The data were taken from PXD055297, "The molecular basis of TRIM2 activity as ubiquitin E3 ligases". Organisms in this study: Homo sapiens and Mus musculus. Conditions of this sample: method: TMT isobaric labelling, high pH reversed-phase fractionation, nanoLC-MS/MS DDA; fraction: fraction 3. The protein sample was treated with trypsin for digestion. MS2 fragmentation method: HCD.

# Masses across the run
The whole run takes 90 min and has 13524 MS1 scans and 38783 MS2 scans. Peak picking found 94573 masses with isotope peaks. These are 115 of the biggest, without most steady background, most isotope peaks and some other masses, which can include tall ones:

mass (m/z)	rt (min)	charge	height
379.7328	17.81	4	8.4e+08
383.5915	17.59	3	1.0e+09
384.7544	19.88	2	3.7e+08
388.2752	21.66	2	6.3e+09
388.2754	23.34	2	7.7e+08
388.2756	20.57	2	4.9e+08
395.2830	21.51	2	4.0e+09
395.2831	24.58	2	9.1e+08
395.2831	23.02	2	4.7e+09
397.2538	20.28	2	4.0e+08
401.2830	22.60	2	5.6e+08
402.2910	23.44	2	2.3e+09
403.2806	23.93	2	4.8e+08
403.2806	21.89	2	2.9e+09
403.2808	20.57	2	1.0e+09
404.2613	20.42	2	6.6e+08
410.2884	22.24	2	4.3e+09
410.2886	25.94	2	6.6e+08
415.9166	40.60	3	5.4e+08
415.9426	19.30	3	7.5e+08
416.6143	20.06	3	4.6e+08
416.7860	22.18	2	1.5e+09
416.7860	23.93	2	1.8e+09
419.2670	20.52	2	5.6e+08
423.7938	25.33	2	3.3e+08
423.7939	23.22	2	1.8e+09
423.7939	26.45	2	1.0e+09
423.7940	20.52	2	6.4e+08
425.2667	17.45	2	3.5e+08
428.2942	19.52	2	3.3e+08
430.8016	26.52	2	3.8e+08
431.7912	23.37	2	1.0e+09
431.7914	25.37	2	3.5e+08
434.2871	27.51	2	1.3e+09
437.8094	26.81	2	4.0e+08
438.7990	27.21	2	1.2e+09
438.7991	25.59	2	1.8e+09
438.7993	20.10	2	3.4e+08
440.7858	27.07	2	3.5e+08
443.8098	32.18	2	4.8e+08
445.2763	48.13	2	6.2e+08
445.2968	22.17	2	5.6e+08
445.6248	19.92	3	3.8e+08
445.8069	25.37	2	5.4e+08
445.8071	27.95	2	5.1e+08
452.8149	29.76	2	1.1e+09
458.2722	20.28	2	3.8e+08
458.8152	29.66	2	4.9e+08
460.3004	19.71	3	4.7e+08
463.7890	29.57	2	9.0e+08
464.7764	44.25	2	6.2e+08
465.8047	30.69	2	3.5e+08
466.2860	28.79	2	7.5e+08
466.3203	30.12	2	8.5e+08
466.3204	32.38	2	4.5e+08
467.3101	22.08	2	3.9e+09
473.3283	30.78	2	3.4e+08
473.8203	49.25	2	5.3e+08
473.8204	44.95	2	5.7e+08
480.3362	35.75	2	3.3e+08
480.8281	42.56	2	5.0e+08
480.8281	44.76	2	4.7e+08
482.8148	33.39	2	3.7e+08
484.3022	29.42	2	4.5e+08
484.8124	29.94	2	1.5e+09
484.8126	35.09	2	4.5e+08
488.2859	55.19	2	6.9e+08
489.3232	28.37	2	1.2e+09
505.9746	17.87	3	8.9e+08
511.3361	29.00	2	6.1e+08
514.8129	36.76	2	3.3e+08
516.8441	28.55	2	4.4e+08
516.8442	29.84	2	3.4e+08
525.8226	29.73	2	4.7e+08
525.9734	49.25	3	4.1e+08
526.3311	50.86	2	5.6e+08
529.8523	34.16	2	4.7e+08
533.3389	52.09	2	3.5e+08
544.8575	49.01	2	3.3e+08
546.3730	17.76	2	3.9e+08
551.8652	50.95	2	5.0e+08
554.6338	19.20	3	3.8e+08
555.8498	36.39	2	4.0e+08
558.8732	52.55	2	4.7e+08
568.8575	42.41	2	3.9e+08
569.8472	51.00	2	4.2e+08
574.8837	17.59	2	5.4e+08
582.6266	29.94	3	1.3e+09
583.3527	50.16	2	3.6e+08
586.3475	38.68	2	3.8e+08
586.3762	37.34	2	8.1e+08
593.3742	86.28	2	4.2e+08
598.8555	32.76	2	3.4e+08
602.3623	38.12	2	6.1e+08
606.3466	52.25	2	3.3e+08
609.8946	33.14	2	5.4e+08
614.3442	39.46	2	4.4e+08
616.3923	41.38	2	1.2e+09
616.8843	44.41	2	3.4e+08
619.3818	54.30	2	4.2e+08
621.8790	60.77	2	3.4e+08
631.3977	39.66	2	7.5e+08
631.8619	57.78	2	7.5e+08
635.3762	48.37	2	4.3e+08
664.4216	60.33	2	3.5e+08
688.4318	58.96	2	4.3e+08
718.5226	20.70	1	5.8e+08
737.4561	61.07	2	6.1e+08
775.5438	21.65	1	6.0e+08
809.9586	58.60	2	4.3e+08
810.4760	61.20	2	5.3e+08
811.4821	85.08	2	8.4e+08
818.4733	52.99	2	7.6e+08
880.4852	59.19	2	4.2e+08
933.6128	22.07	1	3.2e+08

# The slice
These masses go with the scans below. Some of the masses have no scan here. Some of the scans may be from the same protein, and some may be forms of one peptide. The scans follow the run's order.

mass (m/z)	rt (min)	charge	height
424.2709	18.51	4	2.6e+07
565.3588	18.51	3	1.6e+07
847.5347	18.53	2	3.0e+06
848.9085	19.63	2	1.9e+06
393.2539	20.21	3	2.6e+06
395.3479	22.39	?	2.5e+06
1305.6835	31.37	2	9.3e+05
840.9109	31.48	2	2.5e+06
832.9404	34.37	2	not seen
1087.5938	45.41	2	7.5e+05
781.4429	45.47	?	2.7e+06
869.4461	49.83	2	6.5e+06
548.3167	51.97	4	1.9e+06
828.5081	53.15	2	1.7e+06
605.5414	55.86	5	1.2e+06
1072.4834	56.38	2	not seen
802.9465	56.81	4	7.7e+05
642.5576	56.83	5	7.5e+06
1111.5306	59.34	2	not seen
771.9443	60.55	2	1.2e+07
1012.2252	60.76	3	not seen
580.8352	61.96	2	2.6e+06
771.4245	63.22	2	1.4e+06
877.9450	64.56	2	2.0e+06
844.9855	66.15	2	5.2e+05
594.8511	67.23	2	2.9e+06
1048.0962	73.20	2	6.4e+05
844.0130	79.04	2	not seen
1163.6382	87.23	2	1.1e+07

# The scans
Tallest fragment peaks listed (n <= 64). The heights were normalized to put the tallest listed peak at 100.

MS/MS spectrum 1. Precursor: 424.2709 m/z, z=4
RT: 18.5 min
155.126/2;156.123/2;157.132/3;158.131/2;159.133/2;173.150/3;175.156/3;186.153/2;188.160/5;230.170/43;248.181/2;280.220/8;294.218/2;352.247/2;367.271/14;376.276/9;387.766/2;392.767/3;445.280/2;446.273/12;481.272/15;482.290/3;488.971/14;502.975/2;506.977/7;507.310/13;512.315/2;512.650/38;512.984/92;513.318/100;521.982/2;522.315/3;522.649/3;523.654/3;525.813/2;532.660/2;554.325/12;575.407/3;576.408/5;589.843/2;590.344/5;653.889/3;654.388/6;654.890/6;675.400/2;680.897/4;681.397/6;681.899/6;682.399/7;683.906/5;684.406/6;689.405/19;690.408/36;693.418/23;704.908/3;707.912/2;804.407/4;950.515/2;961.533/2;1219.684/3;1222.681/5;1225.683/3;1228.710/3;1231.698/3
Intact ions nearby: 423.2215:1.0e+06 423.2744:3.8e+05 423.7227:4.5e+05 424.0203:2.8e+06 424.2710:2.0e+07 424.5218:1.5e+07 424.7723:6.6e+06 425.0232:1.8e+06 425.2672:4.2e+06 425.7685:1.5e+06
Proposed sequence: [TMT6plex]-K[TMT6plex]GSDDK[TMT6plex]K[TMT6plex]
Match confidence: probable, 90%
From: Luc7-like protein 3 (Luc7l3, Q5SUF2)
Peak labels:
230.170  whole tag
294.218  b1^2
367.271  y2^2
376.276  y1
481.272  b5^2
525.813  y5^2
554.325  y6^2
961.533  b5

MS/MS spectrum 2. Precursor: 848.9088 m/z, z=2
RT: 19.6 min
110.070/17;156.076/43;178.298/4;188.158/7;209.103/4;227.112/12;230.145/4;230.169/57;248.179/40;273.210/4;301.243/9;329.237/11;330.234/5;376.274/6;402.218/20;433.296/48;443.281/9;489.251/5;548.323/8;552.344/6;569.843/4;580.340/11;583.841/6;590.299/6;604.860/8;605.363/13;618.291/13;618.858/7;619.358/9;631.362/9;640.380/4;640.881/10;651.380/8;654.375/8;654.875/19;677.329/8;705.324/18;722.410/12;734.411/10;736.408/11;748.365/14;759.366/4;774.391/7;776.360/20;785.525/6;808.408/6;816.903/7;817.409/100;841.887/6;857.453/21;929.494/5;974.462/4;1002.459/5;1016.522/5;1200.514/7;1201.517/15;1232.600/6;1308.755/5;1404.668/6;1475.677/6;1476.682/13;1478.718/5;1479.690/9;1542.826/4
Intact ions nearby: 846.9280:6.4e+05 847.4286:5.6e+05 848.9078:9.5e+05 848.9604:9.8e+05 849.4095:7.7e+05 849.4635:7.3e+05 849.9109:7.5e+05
Proposed sequence: [TMT6plex]-GDSESAPEM[Oxidation]DGK[TMT6plex]
Match confidence: confident, 99%
From: TP53-binding protein 1 (Tp53bp1, P70399)
Peak labels:
230.169  whole tag
376.274  y1
402.218  b2
433.296  y2
489.251  b3
548.323  y3
590.299  a4
618.291  b4
631.362  y4-CH4SO
677.329  a5
705.324  b5
748.365  a6
776.360  b6
816.903  p-CH4SO^2
857.453  y6-CH4SO
974.462  a8
1002.459  b8
1200.514  b10-CH4SO

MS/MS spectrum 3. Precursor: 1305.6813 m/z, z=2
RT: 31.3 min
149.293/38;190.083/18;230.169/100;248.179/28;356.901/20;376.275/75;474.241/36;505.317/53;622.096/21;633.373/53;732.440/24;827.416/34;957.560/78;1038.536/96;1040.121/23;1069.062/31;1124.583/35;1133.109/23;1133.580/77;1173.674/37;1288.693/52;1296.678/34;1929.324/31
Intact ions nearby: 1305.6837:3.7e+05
Proposed sequence: [TMT6plex]-DEPVRPDQETQQPQVQEK[TMT6plex] picked at isotope +1
Match confidence: possible, 60%
Other possibilities: [TMT6plex]-DEPVRPDQETQ[Deamidated]QPQVQEK[TMT6plex] (unlikely, 10%); [TMT6plex]-DEPVRPDQ[Deamidated]ETQQPQVQEK[TMT6plex] (unlikely, 10%); [TMT6plex]-DEPVRPDQETQQ[Deamidated]PQVQEK[TMT6plex] (unlikely, 5%)
Deamidation and a 13C precursor both add about 1 Da.
From: TP53-binding protein 1 (Tp53bp1, P70399)
Peak labels under the best match:
230.169  whole tag
376.275  y1
474.241  b2
505.317  y2
633.373  y3
732.440  y4
957.560  y6
1038.536  b7
1124.583  y17-NH3^2
1133.109  y17^2
1296.678  p-NH3^2

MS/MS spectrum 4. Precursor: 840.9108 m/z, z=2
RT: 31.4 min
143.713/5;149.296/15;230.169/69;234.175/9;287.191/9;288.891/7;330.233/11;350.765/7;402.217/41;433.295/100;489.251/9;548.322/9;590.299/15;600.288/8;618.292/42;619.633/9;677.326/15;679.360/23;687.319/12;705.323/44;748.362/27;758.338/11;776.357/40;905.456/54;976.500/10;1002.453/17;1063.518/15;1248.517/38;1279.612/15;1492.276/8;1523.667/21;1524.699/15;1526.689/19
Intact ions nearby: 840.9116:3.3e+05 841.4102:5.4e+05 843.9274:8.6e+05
Compared with scan 2, the neutral mass is about 16.00 Da lighter. The peaks in common include that scan's b2, b3, b4, b5, b6, b8, y2 and y3.
Proposed sequence: [TMT6plex]-GDSESAPEMDGK[TMT6plex]
Match confidence: confident, 99%
From: TP53-binding protein 1 (Tp53bp1, P70399)
Peak labels:
230.169  whole tag
287.191  b1
402.217  b2
433.295  y2
489.251  b3
548.322  y3
590.299  a4
600.288  b4-H2O
618.292  b4
677.326  a5
679.360  y4
687.319  b5-H2O
705.323  b5
748.362  a6
758.338  b6-H2O
776.357  b6
905.456  y6
976.500  y7
1002.453  b8
1063.518  y8
1248.517  b10
1279.612  y10

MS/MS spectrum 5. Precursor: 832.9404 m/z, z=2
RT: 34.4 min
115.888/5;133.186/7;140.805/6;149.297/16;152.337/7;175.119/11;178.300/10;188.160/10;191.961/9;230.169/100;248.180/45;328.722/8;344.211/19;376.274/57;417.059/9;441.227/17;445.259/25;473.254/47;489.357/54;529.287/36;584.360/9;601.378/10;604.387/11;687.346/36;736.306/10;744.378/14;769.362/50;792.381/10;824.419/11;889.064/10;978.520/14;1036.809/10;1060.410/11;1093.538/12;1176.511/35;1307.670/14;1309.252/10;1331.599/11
Proposed sequence: [TMT6plex]-NEVN[Deamidated]GTSEDIK[TMT6plex]
Match confidence: confident, 99%
From: Luc7-like protein 3 (Luc7l3, Q5SUF2)
Peak labels:
230.169  whole tag
344.211  b1
376.274  y1
445.259  a2
473.254  b2
489.357  y2
604.387  y3
687.346  b4
744.378  b5
824.419  p-NH3^2
978.520  y7
1093.538  y8
1176.511  b9

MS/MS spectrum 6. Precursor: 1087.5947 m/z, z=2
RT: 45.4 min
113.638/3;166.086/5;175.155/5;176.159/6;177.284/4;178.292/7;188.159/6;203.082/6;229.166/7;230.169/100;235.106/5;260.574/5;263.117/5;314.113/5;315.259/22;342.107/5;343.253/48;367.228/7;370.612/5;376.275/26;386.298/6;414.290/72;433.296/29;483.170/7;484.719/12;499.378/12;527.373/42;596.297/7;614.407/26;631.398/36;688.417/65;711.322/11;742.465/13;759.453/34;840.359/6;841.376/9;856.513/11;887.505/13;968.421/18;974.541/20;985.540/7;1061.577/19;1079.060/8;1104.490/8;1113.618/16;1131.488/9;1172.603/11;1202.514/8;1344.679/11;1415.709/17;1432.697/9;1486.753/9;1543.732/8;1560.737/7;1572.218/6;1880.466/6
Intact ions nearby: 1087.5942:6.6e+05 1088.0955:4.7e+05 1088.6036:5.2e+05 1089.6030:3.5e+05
Proposed sequence: [TMT6plex]-LALSQNQ[Deamidated]QSSGAAGPTGK[TMT6plex]
Match confidence: likely, 80%
Other possibilities: [TMT6plex]-LALSQN[Deamidated]QQSSGAAGPTGK[TMT6plex] (unlikely, 15%); [TMT6plex]-LALSQNQQ[Deamidated]SSGAAGPTGK[TMT6plex] (unlikely, 5%)
Localization is not certain.
From: Luc7-like protein 3 (Luc7l3, Q5SUF2)
Peak labels under the best match:
230.169  whole tag
315.259  a1
343.253  b1
376.275  y1
386.298  a2
414.290  b2
433.296  y2
499.378  a3
527.373  b3
614.407  b4
631.398  y4
688.417  y5
742.465  b5
759.453  y6
856.513  b6
887.505  y8
974.541  y9
985.540  b7
1061.577  y10
1079.060  p-NH3^2
1113.618  b8
1172.603  y11-NH3
1344.679  b11
1415.709  b12
1432.697  y13
1486.753  b13
1543.732  y14-NH3

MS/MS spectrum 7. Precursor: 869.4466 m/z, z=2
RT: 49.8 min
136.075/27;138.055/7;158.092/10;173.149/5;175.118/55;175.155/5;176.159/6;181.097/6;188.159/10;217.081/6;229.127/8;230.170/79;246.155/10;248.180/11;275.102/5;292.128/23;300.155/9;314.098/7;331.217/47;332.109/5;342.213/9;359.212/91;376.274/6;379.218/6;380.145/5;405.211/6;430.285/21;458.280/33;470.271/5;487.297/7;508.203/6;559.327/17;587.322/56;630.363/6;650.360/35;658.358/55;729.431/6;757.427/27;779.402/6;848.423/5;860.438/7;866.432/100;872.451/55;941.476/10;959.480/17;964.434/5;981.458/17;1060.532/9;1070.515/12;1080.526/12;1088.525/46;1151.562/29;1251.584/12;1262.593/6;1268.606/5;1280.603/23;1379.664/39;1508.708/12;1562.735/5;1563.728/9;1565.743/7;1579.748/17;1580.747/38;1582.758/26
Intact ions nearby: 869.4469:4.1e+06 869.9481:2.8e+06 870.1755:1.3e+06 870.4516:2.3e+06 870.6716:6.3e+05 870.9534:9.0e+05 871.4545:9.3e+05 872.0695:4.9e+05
Proposed sequence: [TMT6plex]-EVEAVDSEYQLAR
Match confidence: confident, 99%
From: Nardilysin (Nrdc, Q8BHG1)
Peak labels:
136.075  imm Y
158.092  y1-NH3
175.118  y1
217.081  internal SE
229.127  y2-NH3
230.170  whole tag
246.155  y2
292.128  internal YQ
300.155  internal VEA
314.098  internal DSE-H2O
331.217  a1
332.109  internal DSE
342.213  y3-NH3
359.212  b1
380.145  internal SEY
405.211  internal YQL
430.285  a2
458.280  b2
470.271  y4-NH3
487.297  y4
508.203  internal SEYQ
559.327  a3
587.322  b3
630.363  a4
650.360  y5
658.358  b4
729.431  a5
757.427  b5
779.402  y6
848.423  y7-H2O
860.438  p-H2O^2
866.432  y7
872.451  b6
941.476  b7-H2O
959.480  b7
964.434  y8-NH3
981.458  y8
1060.532  a8
1070.515  b8-H2O
1080.526  y9
1088.525  b8
1151.562  y10
1251.584  b9
1262.593  y11-H2O
1280.603  y11

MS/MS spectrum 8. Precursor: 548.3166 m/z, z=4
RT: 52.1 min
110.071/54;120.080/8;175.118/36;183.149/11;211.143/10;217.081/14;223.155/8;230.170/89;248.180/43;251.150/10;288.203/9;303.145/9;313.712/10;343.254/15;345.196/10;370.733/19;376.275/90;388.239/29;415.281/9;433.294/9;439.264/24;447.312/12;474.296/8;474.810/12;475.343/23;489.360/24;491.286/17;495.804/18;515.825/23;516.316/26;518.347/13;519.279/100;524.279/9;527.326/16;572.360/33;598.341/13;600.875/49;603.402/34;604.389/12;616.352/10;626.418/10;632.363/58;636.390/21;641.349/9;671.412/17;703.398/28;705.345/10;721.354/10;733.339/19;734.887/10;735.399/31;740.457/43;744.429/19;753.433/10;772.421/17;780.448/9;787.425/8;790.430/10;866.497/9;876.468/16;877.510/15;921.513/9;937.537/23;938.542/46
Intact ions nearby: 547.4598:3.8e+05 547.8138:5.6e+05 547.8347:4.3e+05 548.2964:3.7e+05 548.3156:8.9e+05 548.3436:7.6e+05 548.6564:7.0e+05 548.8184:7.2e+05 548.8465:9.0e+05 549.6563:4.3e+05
Proposed sequence: [TMT6plex]-GTMIASEAPLLHHQVK[TMT6plex]
Match confidence: confident, 99%
From: Large ribosomal subunit protein uL24m (Mrpl24, Q9CQ06)
Peak labels:
110.071  imm H
183.149  internal PL-CO
211.143  internal PL
217.081  internal SE
223.155  internal LH-CO
230.170  whole tag
251.150  internal LH
370.733  y4^2
376.275  y1
388.239  b2
439.264  y5^2
475.343  y2
491.286  a3
495.804  y6^2
519.279  b3
598.341  internal PLLHH
600.875  y8^2
603.402  y3
632.363  b4
636.390  y9^2
703.398  b5
740.457  y4
744.429  y11^2
772.421  b6-H2O
790.430  b6

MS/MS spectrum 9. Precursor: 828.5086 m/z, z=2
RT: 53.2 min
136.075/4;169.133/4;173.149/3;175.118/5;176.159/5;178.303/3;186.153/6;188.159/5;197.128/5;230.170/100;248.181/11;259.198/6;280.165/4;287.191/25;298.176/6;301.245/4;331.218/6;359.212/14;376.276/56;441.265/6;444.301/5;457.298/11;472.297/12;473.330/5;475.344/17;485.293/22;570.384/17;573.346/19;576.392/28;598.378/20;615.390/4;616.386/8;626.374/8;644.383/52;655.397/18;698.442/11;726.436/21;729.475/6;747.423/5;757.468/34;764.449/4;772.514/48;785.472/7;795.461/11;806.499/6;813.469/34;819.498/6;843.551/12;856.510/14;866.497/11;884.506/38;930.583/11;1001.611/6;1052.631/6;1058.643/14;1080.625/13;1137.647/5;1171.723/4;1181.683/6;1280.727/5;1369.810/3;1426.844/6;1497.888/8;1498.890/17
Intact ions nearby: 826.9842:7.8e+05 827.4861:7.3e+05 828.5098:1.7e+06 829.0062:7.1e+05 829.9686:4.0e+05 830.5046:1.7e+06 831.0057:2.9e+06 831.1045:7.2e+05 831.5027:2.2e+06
Proposed sequence: [TMT6plex]-GPTLGASAPVTVK[TMT6plex]
Match confidence: confident, 99%
From: E3 ubiquitin-protein ligase MSL2 (Msl2, Q69ZF8)
Peak labels:
169.133  internal PV-CO
197.128  internal PV
230.170  whole tag
259.198  a1
280.165  internal PVT-H2O
287.191  b1
298.176  internal PVT
376.276  y1
457.298  a3
475.344  y2
485.293  b3
570.384  a4
576.392  y3
598.378  b4
655.397  b5
698.442  a6
726.436  b6
772.514  y5
785.472  a7
795.461  b7-H2O
813.469  b7
819.498  p-H2O^2
843.551  y6
856.510  a8
866.497  b8-H2O
884.506  b8
930.583  y7
1001.611  y8
1052.631  a10
1058.643  y9
1080.625  b10
1171.723  y10
1181.683  b11

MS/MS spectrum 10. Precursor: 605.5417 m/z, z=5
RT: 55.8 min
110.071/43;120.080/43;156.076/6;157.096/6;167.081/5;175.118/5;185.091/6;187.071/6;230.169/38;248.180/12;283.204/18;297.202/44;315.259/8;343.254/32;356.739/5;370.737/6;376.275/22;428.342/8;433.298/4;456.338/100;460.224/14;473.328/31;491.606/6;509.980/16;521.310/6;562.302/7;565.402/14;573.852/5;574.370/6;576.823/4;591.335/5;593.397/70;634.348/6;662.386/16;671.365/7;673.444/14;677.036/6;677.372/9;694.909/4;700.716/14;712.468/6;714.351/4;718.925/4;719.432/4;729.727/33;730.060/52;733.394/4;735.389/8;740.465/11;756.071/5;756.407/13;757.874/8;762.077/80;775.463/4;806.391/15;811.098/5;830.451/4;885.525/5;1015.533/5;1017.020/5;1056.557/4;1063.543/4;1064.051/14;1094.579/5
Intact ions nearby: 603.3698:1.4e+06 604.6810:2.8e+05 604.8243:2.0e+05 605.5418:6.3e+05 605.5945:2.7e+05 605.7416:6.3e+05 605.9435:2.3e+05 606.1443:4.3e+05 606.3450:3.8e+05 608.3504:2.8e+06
Proposed sequence: [TMT6plex]-LLHFPSAQEEDK[TMT6plex]ERPDVTPK[TMT6plex]
Match confidence: confident, 99%
From: TP53-binding protein 1 (Tp53bp1, P70399)
Peak labels:
110.071  imm H
120.080  imm F
157.096  internal PS-CO
167.081  internal PS-H2O
185.091  internal PS
230.169  whole tag
297.202  b3^2
315.259  a1
343.254  b1
370.737  b4^2
376.275  y1
428.342  a2
456.338  b2
473.328  y2
509.980  y9^3
565.402  a3
574.370  y3
591.335  y11^3
593.397  b3
634.348  y12^3
673.444  y4
677.036  y13^3
677.372  y13^3+i
700.716  y14^3
712.468  a4
729.727  y15^3
730.060  y15^3+i
740.465  b4
762.077  y16^3
811.098  y17^3
885.525  y6

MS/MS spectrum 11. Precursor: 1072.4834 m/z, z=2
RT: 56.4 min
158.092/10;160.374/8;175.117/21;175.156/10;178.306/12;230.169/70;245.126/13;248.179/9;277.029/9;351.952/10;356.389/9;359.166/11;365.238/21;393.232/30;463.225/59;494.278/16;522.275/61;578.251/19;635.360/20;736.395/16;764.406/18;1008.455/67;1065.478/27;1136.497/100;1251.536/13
Proposed sequence: [TMT6plex]-YELEEDGAPFGEDSNSR
Match confidence: confident, 99%
From: Nardilysin (Nrdc, Q8BHG1)
Peak labels:
158.092  y1-NH3
175.117  y1
230.169  whole tag
245.126  y2-NH3
359.166  y3-NH3
365.238  a1
393.232  b1
463.225  y4
494.278  a2
522.275  b2
578.251  y5
635.360  b3
764.406  b4
1008.455  b6
1065.478  b7
1136.497  y11
1251.536  y12

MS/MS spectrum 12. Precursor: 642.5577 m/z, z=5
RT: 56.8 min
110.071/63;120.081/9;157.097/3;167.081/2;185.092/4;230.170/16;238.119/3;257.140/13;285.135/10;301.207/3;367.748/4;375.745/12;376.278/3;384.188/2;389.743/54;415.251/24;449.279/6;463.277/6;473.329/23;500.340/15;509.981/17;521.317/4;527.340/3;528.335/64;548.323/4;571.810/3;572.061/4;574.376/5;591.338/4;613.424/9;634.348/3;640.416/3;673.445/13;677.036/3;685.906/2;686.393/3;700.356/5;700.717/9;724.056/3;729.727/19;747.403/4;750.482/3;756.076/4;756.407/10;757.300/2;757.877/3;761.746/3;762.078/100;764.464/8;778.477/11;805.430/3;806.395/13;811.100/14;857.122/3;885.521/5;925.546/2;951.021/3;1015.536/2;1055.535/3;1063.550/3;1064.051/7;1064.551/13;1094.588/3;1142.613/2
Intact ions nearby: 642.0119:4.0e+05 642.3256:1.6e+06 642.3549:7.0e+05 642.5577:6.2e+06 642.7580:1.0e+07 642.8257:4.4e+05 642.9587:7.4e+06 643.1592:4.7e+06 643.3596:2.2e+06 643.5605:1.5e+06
Compared with scan 10, the neutral mass is about 185.08 Da heavier. The peaks in common include that scan's y9^3, y11^3, y12^3, y13^3, y14^3, y15^3, y16^3 and y17^3. Moved by the same mass, divided by the ion's charge: scan 10's b1 to 528.335 (b3 here), b3 to 778.477 (b5 here), b3^2 to 389.743 (b5^2 here), b4 to 925.546 (b6 here), b4^2 to 463.277 (b6^2 here).
Proposed sequence: [TMT6plex]-ANLLHFPSAQEEDK[TMT6plex]ERPDVTPK[TMT6plex]
Match confidence: confident, 99%
From: TP53-binding protein 1 (Tp53bp1, P70399)
Peak labels:
110.071  imm H
120.081  imm F
157.097  internal PS-CO
167.081  internal PS-H2O
185.092  internal PS
230.170  whole tag
257.140  internal HF-CO
285.135  internal HF
301.207  b1
376.278  y1
384.188  internal PSAQ
389.743  b5^2
415.251  b2
463.277  b6^2
473.329  y2
500.340  a3
509.981  y9^3
521.317  y7^2
528.335  b3
548.323  y10^3
574.376  y3
591.338  y11^3
634.348  y12^3
673.445  y4
677.036  y13^3
700.717  y14^3
729.727  y15^3
750.482  a5
762.078  y16^3
764.464  y9^2
778.477  b5
811.100  y17^3
885.521  y6
925.546  b6
951.021  y12^2
1142.613  y16^2

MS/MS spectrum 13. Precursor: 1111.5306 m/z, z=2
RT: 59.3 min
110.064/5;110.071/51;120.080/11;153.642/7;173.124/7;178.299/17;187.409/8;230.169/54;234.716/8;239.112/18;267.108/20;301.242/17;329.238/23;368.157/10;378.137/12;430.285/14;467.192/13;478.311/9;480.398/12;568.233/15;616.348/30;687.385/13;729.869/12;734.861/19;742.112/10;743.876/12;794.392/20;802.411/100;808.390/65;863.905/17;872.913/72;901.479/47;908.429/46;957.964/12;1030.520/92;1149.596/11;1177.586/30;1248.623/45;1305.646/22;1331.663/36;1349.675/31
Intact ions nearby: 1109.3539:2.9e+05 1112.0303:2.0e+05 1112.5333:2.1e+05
Proposed sequence: [TMT6plex]-VTGEADVEFATHEEAVAAM[Oxidation]
Match confidence: confident, 99%
From: Heterogeneous nuclear ribonucleoprotein F (Hnrnpf, Q9Z2X1)
Peak labels:
110.071  imm H
120.080  imm F
230.169  whole tag
239.112  internal TH
267.108  internal HE
301.242  a1
329.238  b1
368.157  internal THE
430.285  b2
616.348  b4
687.385  b5
734.861  b12-H2O^2
743.876  b12^2
802.411  b6
808.390  b13^2
863.905  b14-H2O^2
872.913  b14^2
901.479  b7
908.429  b15^2
957.964  b16^2
1030.520  b8
1149.596  a9
1177.586  b9
1248.623  b10
1331.663  b11-H2O
1349.675  b11

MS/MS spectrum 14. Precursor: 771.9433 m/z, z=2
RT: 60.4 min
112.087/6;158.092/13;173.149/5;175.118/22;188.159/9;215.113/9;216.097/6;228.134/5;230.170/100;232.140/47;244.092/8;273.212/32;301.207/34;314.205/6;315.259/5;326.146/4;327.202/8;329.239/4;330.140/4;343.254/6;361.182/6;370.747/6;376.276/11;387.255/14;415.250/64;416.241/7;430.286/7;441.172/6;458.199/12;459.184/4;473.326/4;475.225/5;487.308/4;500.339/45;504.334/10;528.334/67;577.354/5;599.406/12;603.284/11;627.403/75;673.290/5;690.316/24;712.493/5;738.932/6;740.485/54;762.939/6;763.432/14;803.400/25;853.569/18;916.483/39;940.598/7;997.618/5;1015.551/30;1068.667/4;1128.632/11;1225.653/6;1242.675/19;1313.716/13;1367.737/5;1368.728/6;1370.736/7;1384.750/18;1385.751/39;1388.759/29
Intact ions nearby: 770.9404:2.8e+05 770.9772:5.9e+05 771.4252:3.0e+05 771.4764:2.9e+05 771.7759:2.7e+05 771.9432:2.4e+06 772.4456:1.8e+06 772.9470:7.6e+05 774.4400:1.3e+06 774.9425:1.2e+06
Proposed sequence: [TMT6plex]-ANLVLLSGANEGR
Match confidence: confident, 99%
From: Nardilysin (Nrdc, Q8BHG1)
Peak labels:
112.087  imm R-NH3
158.092  y1-NH3
175.118  y1
215.113  y2-NH3
216.097  internal SGA
228.134  internal NL
230.170  whole tag
232.140  y2
244.092  internal NE
273.212  a1
301.207  b1
314.205  internal LLS
327.202  internal NLV
330.140  internal SGAN
361.182  y3
387.255  a2
415.250  b2
458.199  y4-NH3
475.225  y4
500.339  a3
528.334  b3
599.406  a4
603.284  y6
627.403  b4
673.290  y7-NH3
690.316  y7
712.493  a5
740.485  b5
762.939  p-H2O^2
763.432  p-NH3^2
803.400  y8
853.569  b6
916.483  y9
940.598  b7
997.618  b8
1015.551  y10
1068.667  b9
1128.632  y11
1225.653  y12-NH3
1242.675  y12

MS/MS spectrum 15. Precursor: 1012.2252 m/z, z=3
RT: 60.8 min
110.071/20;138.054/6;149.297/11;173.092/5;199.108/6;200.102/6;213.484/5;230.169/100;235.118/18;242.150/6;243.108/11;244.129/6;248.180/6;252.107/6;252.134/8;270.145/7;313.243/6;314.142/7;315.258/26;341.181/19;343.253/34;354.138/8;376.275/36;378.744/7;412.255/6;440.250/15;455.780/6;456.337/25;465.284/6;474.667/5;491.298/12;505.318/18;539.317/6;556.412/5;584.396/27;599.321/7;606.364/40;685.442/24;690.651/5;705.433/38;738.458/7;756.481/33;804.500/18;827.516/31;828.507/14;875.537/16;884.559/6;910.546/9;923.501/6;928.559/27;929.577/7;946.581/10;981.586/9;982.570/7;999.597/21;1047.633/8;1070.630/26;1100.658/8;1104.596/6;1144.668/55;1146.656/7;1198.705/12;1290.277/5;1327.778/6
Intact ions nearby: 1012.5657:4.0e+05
Proposed sequence: [TMT6plex]-LLQTAATAAQQGGQANHPTAAVVTEK[TMT6plex]
Match confidence: confident, 99%
From: Signal transducer and activator of transcription 3 (Stat3, P42227)
Peak labels:
110.071  imm H
173.092  internal TA
199.108  internal PT
200.102  internal AQ
230.169  whole tag
235.118  internal HP
242.150  internal LQ
243.108  internal QGG
244.129  internal TAA
252.107  internal NH
252.134  internal PTA-H2O
270.145  internal PTA
315.258  a1
341.181  internal PTAA
343.253  b1
376.275  y1
440.250  internal PTAAV
456.337  b2
505.318  y2
539.317  internal PTAAVV
584.396  b3
606.364  y3
685.442  b4
705.433  y4
756.481  b5
804.500  y5
827.516  b6
875.537  y6
910.546  b7-H2O
928.559  b7
946.581  y7
981.586  b8-H2O
982.570  b8-NH3
999.597  b8
1047.633  y8
1070.630  b9
1144.668  y9
1198.705  b10

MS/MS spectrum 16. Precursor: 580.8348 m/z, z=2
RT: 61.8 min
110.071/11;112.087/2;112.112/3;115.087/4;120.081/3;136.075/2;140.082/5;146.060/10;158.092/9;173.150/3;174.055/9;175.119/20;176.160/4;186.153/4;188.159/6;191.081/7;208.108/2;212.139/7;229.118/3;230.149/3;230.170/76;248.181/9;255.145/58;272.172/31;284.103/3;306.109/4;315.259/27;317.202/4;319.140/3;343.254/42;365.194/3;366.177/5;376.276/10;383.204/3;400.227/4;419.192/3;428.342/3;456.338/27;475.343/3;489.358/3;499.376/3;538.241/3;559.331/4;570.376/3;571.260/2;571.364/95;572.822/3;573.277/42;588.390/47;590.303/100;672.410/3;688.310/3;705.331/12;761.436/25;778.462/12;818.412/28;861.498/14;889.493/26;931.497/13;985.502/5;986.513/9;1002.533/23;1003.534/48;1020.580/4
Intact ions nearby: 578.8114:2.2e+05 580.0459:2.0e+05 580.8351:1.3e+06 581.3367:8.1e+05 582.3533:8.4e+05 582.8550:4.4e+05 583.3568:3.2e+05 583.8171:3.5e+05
Proposed sequence: [TMT6plex]-ILDW[Trp->Kynurenin]QPR
Match confidence: probable, 90%
From: TP53-binding protein 1 (Tp53bp1, P70399)
Peak labels:
112.087  imm R-NH3
158.092  y1-NH3
175.119  y1
229.118  internal LD
230.170  whole tag
255.145  y2-NH3
272.172  y2
306.109  internal DW[Trp->Kynurenin]
315.259  a1
319.140  internal W[Trp->Kynurenin]Q
343.254  b1
383.204  y3-NH3
400.227  y3
419.192  internal LDW[Trp->Kynurenin]
428.342  a2
456.338  b2
571.364  b3
573.277  y4-NH3
590.303  y4
688.310  y5-NH3
705.331  y5
761.436  b4
818.412  y6
861.498  a5
889.493  b5

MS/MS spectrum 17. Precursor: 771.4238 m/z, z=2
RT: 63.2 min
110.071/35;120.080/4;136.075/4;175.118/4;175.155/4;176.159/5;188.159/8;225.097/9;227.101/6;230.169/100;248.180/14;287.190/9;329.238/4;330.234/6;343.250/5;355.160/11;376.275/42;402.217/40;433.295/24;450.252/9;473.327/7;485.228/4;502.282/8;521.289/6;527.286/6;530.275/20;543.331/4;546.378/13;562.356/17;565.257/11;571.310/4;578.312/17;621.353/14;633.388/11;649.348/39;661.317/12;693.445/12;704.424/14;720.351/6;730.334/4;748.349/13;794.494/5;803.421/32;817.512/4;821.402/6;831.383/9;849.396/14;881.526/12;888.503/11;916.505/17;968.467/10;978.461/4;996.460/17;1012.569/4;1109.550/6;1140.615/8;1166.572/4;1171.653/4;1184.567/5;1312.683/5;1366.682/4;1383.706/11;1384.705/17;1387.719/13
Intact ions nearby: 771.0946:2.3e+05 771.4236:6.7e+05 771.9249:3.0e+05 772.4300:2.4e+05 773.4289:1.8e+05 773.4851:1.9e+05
Proposed sequence: [TMT6plex]-GDQMSTFLGK[TMT6plex]
Match confidence: confident, 99%
From: Isoform 4 of Mitochondrial adenyl nucleotide antiporter SLC25A25 (Slc25a25, A2ASZ8-4)
Peak labels:
120.080  imm F
230.169  whole tag
287.190  b1
376.275  y1
402.217  b2
433.295  y2
502.282  a3
530.275  b3
546.378  y3
661.317  b4
693.445  y4
720.351  a5
730.334  b5-H2O
748.349  b5
794.494  y5
821.402  a6
831.383  b6-H2O
849.396  b6
881.526  y6
968.467  a7
978.461  b7-H2O
996.460  b7
1012.569  y7
1109.550  b8
1140.615  y8
1166.572  b9

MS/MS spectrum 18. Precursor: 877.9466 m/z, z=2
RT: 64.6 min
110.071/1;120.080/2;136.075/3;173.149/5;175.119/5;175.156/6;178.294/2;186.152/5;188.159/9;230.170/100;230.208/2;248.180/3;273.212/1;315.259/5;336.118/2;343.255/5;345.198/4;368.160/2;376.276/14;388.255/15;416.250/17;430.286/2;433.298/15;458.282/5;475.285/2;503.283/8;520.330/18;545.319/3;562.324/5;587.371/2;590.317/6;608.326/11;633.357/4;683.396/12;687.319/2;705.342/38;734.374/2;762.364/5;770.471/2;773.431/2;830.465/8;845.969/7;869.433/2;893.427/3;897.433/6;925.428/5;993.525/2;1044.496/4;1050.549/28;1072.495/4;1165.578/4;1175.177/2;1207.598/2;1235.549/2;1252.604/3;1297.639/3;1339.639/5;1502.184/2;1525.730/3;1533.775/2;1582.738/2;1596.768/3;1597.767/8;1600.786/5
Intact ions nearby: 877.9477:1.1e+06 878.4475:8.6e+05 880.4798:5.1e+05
Proposed sequence: [TMT6plex]-WSSN[Deamidated]GYFYSGK[TMT6plex]
Match confidence: confident, 99%
From: TP53-binding protein 1 (Tp53bp1, P70399)
Peak labels:
120.080  imm F
136.075  imm Y
230.170  whole tag
336.118  internal N[Deamidated]GY
368.160  internal GYF
376.276  y1
388.255  a1
416.250  b1
433.298  y2
475.285  a2
503.283  b2
520.330  y3
562.324  a3
590.317  b3
683.396  y4
705.342  b4
734.374  a5
762.364  b5
830.465  y5
869.433  p-NH3^2
897.433  a6
925.428  b6
993.525  y6
1044.496  a7
1050.549  y7
1072.495  b7
1165.578  y8
1235.549  b8
1252.604  y9
1339.639  y10

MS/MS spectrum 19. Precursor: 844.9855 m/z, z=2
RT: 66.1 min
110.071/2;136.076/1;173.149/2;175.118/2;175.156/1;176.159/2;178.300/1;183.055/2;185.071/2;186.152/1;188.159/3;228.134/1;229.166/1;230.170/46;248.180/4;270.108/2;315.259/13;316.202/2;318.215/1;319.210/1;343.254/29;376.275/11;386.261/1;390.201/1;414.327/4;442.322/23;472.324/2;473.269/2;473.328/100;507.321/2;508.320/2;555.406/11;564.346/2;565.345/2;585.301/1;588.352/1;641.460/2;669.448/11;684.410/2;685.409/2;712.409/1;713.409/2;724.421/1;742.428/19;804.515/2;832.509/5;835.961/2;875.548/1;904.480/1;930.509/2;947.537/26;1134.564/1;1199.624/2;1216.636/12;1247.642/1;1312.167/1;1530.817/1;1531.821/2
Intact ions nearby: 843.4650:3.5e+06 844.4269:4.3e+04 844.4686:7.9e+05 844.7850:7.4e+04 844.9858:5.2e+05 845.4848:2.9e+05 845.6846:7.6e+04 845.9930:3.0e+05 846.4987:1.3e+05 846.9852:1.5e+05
Proposed sequence: [TMT6plex]-LVLNYDPGDPK[TMT6plex]
Match confidence: confident, 99%
From: E3 ubiquitin-protein ligase MSL2 (Msl2, Q69ZF8)
Peak labels:
136.076  imm Y
228.134  internal LN
230.170  whole tag
270.108  internal DPG
315.259  a1
343.254  b1
376.275  y1
414.327  a2
442.322  b2
473.328  y2
555.406  b3
588.352  y3
669.448  b4
724.421  y5-H2O
742.428  y5
804.515  a5
832.509  b5
930.509  b6-NH3
947.537  b6
1134.564  y8
1216.636  b9
1247.642  y9

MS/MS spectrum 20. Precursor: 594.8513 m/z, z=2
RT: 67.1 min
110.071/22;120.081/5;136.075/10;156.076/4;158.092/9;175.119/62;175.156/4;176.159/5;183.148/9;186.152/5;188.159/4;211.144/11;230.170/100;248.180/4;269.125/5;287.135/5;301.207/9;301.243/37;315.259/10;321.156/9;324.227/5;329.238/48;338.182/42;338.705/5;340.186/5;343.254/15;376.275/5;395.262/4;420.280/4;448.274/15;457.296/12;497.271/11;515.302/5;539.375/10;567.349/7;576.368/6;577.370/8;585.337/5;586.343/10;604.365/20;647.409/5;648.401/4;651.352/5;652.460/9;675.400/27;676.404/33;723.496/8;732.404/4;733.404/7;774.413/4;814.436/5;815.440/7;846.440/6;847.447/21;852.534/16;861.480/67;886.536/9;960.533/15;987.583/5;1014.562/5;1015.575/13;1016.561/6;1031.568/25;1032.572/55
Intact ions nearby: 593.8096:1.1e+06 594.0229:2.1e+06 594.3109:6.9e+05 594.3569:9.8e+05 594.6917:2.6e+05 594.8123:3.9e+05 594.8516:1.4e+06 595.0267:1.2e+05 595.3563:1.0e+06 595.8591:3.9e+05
Proposed sequence: [TMT6plex]-LNFAPLER
Match confidence: confident, 99%
From: Nardilysin (Nrdc, Q8BHG1)
Peak labels:
120.081  imm F
158.092  y1-NH3
175.119  y1
230.170  whole tag
287.135  y2-NH3
315.259  a1
340.186  internal PLE
343.254  b1
457.296  b2
497.271  y4-NH3
576.368  a3
585.337  y5
604.365  b3
647.409  a4
675.400  b4
732.404  y6
846.440  y7

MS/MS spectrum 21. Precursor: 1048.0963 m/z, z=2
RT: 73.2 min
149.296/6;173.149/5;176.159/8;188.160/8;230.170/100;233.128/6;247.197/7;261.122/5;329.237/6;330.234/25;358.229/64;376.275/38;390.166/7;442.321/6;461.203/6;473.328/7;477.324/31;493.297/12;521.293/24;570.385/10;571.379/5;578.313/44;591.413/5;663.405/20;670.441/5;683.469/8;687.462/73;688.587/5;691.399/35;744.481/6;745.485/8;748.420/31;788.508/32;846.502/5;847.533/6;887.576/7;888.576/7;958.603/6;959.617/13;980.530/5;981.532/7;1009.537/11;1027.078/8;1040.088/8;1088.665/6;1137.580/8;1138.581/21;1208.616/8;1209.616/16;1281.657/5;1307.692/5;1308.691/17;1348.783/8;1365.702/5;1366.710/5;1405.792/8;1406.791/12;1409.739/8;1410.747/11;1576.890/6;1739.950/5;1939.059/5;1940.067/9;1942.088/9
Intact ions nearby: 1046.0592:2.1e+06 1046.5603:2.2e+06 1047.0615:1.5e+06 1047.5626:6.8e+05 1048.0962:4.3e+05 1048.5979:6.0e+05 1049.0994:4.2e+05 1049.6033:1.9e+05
Proposed sequence: [TMT6plex]-QYGLGPYEAVTPLTK[TMT6plex]
Match confidence: confident, 99%
From: TP53-binding protein 1 (Tp53bp1, P70399)
Peak labels:
230.170  whole tag
233.128  internal PY-CO
261.122  internal PY
330.234  a1
358.229  b1
376.275  y1
390.166  internal PYE
461.203  internal PYEA
477.324  y2
493.297  a2
521.293  b2
578.313  b3
663.405  a4
670.441  y4-NH3
687.462  y4
691.399  b4
748.420  b5
788.508  y5
887.576  y6
888.576  y6+i
1137.580  b8
1208.616  b9
1307.692  b10

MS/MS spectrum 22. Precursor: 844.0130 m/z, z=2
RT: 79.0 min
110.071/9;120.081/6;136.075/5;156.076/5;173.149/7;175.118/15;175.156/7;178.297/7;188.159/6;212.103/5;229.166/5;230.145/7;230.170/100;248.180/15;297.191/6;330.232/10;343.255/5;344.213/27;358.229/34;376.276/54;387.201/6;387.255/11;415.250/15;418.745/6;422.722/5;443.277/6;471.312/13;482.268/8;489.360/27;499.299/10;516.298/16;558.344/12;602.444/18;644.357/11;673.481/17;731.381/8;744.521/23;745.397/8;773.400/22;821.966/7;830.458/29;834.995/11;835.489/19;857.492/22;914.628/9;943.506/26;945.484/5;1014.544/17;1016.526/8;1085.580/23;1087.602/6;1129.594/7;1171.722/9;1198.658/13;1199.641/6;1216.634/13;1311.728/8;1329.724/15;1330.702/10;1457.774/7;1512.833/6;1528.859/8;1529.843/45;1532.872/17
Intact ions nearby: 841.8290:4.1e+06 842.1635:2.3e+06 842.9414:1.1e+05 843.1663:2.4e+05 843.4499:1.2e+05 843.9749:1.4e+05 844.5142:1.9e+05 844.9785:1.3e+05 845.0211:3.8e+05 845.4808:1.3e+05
Proposed sequence: [TMT6plex]-NATQEAVAALLK[TMT6plex]
Match confidence: confident, 99%
From: Multiple PDZ domain protein (MPDZ, O75970, Homo sapiens)
Peak labels:
230.170  whole tag
344.213  b1
376.276  y1
387.255  a2
415.250  b2
489.360  y2
516.298  b3
602.444  y3
644.357  b4
673.481  y4
744.521  y5
773.400  b5
914.628  y7
943.506  b7
1014.544  b8
1085.580  b9
1171.722  y9
1198.658  b10

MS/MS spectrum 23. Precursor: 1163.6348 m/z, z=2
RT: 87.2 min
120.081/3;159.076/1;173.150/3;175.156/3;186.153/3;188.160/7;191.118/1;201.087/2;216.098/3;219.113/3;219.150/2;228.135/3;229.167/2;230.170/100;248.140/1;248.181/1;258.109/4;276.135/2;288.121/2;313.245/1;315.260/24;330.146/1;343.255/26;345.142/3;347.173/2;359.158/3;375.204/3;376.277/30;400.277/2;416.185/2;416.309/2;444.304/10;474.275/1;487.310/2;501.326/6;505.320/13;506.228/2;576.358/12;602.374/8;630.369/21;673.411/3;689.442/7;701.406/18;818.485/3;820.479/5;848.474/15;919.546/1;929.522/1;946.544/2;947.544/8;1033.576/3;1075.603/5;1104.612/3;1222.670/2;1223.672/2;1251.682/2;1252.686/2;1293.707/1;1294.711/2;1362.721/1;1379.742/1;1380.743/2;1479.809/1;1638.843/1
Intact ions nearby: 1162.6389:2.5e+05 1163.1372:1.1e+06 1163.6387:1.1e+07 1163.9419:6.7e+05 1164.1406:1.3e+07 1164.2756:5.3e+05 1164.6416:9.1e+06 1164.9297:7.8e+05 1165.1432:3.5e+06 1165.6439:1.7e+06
Proposed sequence: [TMT6plex]-ITGEAFVQFASQELAEK[TMT6plex]
Match confidence: confident, 99%
From: Heterogeneous nuclear ribonucleoprotein F (Hnrnpf, Q9Z2X1)
Peak labels:
120.081  imm F
159.076  internal TG
191.118  internal AF-CO
201.087  internal EA
216.098  internal SQ
219.113  internal AF
228.135  internal VQ
230.170  whole tag
248.140  internal QF-CO
258.109  internal QE
276.135  internal QF
288.121  internal TGE
315.260  a1
343.255  b1
345.142  internal SQE
347.173  internal QFA
359.158  internal TGEA
375.204  internal FVQ
376.277  y1
416.309  a2
444.304  b2
487.310  y2-H2O
501.326  b3
505.320  y2
576.358  y3
602.374  a4
630.369  b4
673.411  a5
689.442  y4
701.406  b5
818.485  y5
820.479  a6
848.474  b6
919.546  a7
946.544  y6
947.544  b7
1033.576  y7
1075.603  b8
1104.612  y8
1222.670  b9
1223.672  b9+i
1251.682  y9
1252.686  y9+i
1293.707  b10
1294.711  b10+i
1362.721  b11-H2O
1379.742  y10
1380.743  b11

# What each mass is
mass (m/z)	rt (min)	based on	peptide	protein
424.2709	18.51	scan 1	[TMT6plex]-K[TMT6plex]GSDDK[TMT6plex]K[TMT6plex]	Luc7l3
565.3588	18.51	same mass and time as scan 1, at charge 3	[TMT6plex]-K[TMT6plex]GSDDK[TMT6plex]K[TMT6plex]	Luc7l3
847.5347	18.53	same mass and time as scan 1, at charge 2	[TMT6plex]-K[TMT6plex]GSDDK[TMT6plex]K[TMT6plex]	Luc7l3
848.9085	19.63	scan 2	[TMT6plex]-GDSESAPEM[Oxidation]DGK[TMT6plex]	Tp53bp1
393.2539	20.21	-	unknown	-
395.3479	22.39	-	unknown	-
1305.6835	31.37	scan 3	[TMT6plex]-DEPVRPDQETQQPQVQEK[TMT6plex] picked at isotope +1 (uncertain)	Tp53bp1
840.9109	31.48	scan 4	[TMT6plex]-GDSESAPEMDGK[TMT6plex]	Tp53bp1
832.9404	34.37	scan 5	[TMT6plex]-NEVN[Deamidated]GTSEDIK[TMT6plex]	Luc7l3
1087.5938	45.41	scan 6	[TMT6plex]-LALSQNQ[Deamidated]QSSGAAGPTGK[TMT6plex] (site uncertain)	Luc7l3
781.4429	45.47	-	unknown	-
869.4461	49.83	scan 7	[TMT6plex]-EVEAVDSEYQLAR	Nrdc
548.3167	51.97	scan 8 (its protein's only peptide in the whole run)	[TMT6plex]-GTMIASEAPLLHHQVK[TMT6plex]	Mrpl24 (rests on one peptide)
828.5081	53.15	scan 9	[TMT6plex]-GPTLGASAPVTVK[TMT6plex]	Msl2
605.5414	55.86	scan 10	[TMT6plex]-LLHFPSAQEEDK[TMT6plex]ERPDVTPK[TMT6plex]	Tp53bp1
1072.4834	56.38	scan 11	[TMT6plex]-YELEEDGAPFGEDSNSR	Nrdc
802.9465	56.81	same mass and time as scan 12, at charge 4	[TMT6plex]-ANLLHFPSAQEEDK[TMT6plex]ERPDVTPK[TMT6plex]	Tp53bp1
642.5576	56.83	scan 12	[TMT6plex]-ANLLHFPSAQEEDK[TMT6plex]ERPDVTPK[TMT6plex]	Tp53bp1
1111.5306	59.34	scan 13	[TMT6plex]-VTGEADVEFATHEEAVAAM[Oxidation]	Hnrnpf
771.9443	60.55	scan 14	[TMT6plex]-ANLVLLSGANEGR	Nrdc
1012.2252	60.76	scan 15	[TMT6plex]-LLQTAATAAQQGGQANHPTAAVVTEK[TMT6plex]	Stat3
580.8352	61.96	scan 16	[TMT6plex]-ILDW[Trp->Kynurenin]QPR	Tp53bp1
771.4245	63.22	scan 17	[TMT6plex]-GDQMSTFLGK[TMT6plex]	Slc25a25
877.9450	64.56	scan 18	[TMT6plex]-WSSN[Deamidated]GYFYSGK[TMT6plex]	Tp53bp1
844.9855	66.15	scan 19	[TMT6plex]-LVLNYDPGDPK[TMT6plex]	Msl2
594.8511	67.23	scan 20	[TMT6plex]-LNFAPLER	Nrdc
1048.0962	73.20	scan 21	[TMT6plex]-QYGLGPYEAVTPLTK[TMT6plex]	Tp53bp1
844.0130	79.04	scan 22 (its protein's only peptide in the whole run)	[TMT6plex]-NATQEAVAALLK[TMT6plex]	MPDZ (rests on one peptide)
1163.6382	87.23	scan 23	[TMT6plex]-ITGEAFVQFASQELAEK[TMT6plex]	Hnrnpf

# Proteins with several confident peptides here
- Scans 1, 5 and 6: 3 peptides of Luc7-like protein 3 (Luc7l3, Q5SUF2). These scans cover residues 107-124, 382-388 and 414-424 of its 432 residues.
- Scans 2, 3, 4, 10, 12, 16, 18 and 21: 7 peptides of TP53-binding protein 1 (Tp53bp1, P70399). These scans cover residues 832-849, 963-974, 1050-1071, 1492-1502, 1596-1610 and 1856-1862 of its 1969 residues.
- Scans 7, 11, 14 and 20: 4 peptides of Nardilysin (Nrdc, Q8BHG1). These scans cover residues 318-330, 618-630, 892-899 and 1104-1120 of its 1161 residues.
- Scans 9 and 19: 2 peptides of E3 ubiquitin-protein ligase MSL2 (Msl2, Q69ZF8). These scans cover residues 16-26 and 363-375 of its 577 residues.
- Scans 13 and 23: 2 peptides of Heterogeneous nuclear ribonucleoprotein F (Hnrnpf, Q9Z2X1). These scans cover residues 151-167 and 327-345 of its 415 residues.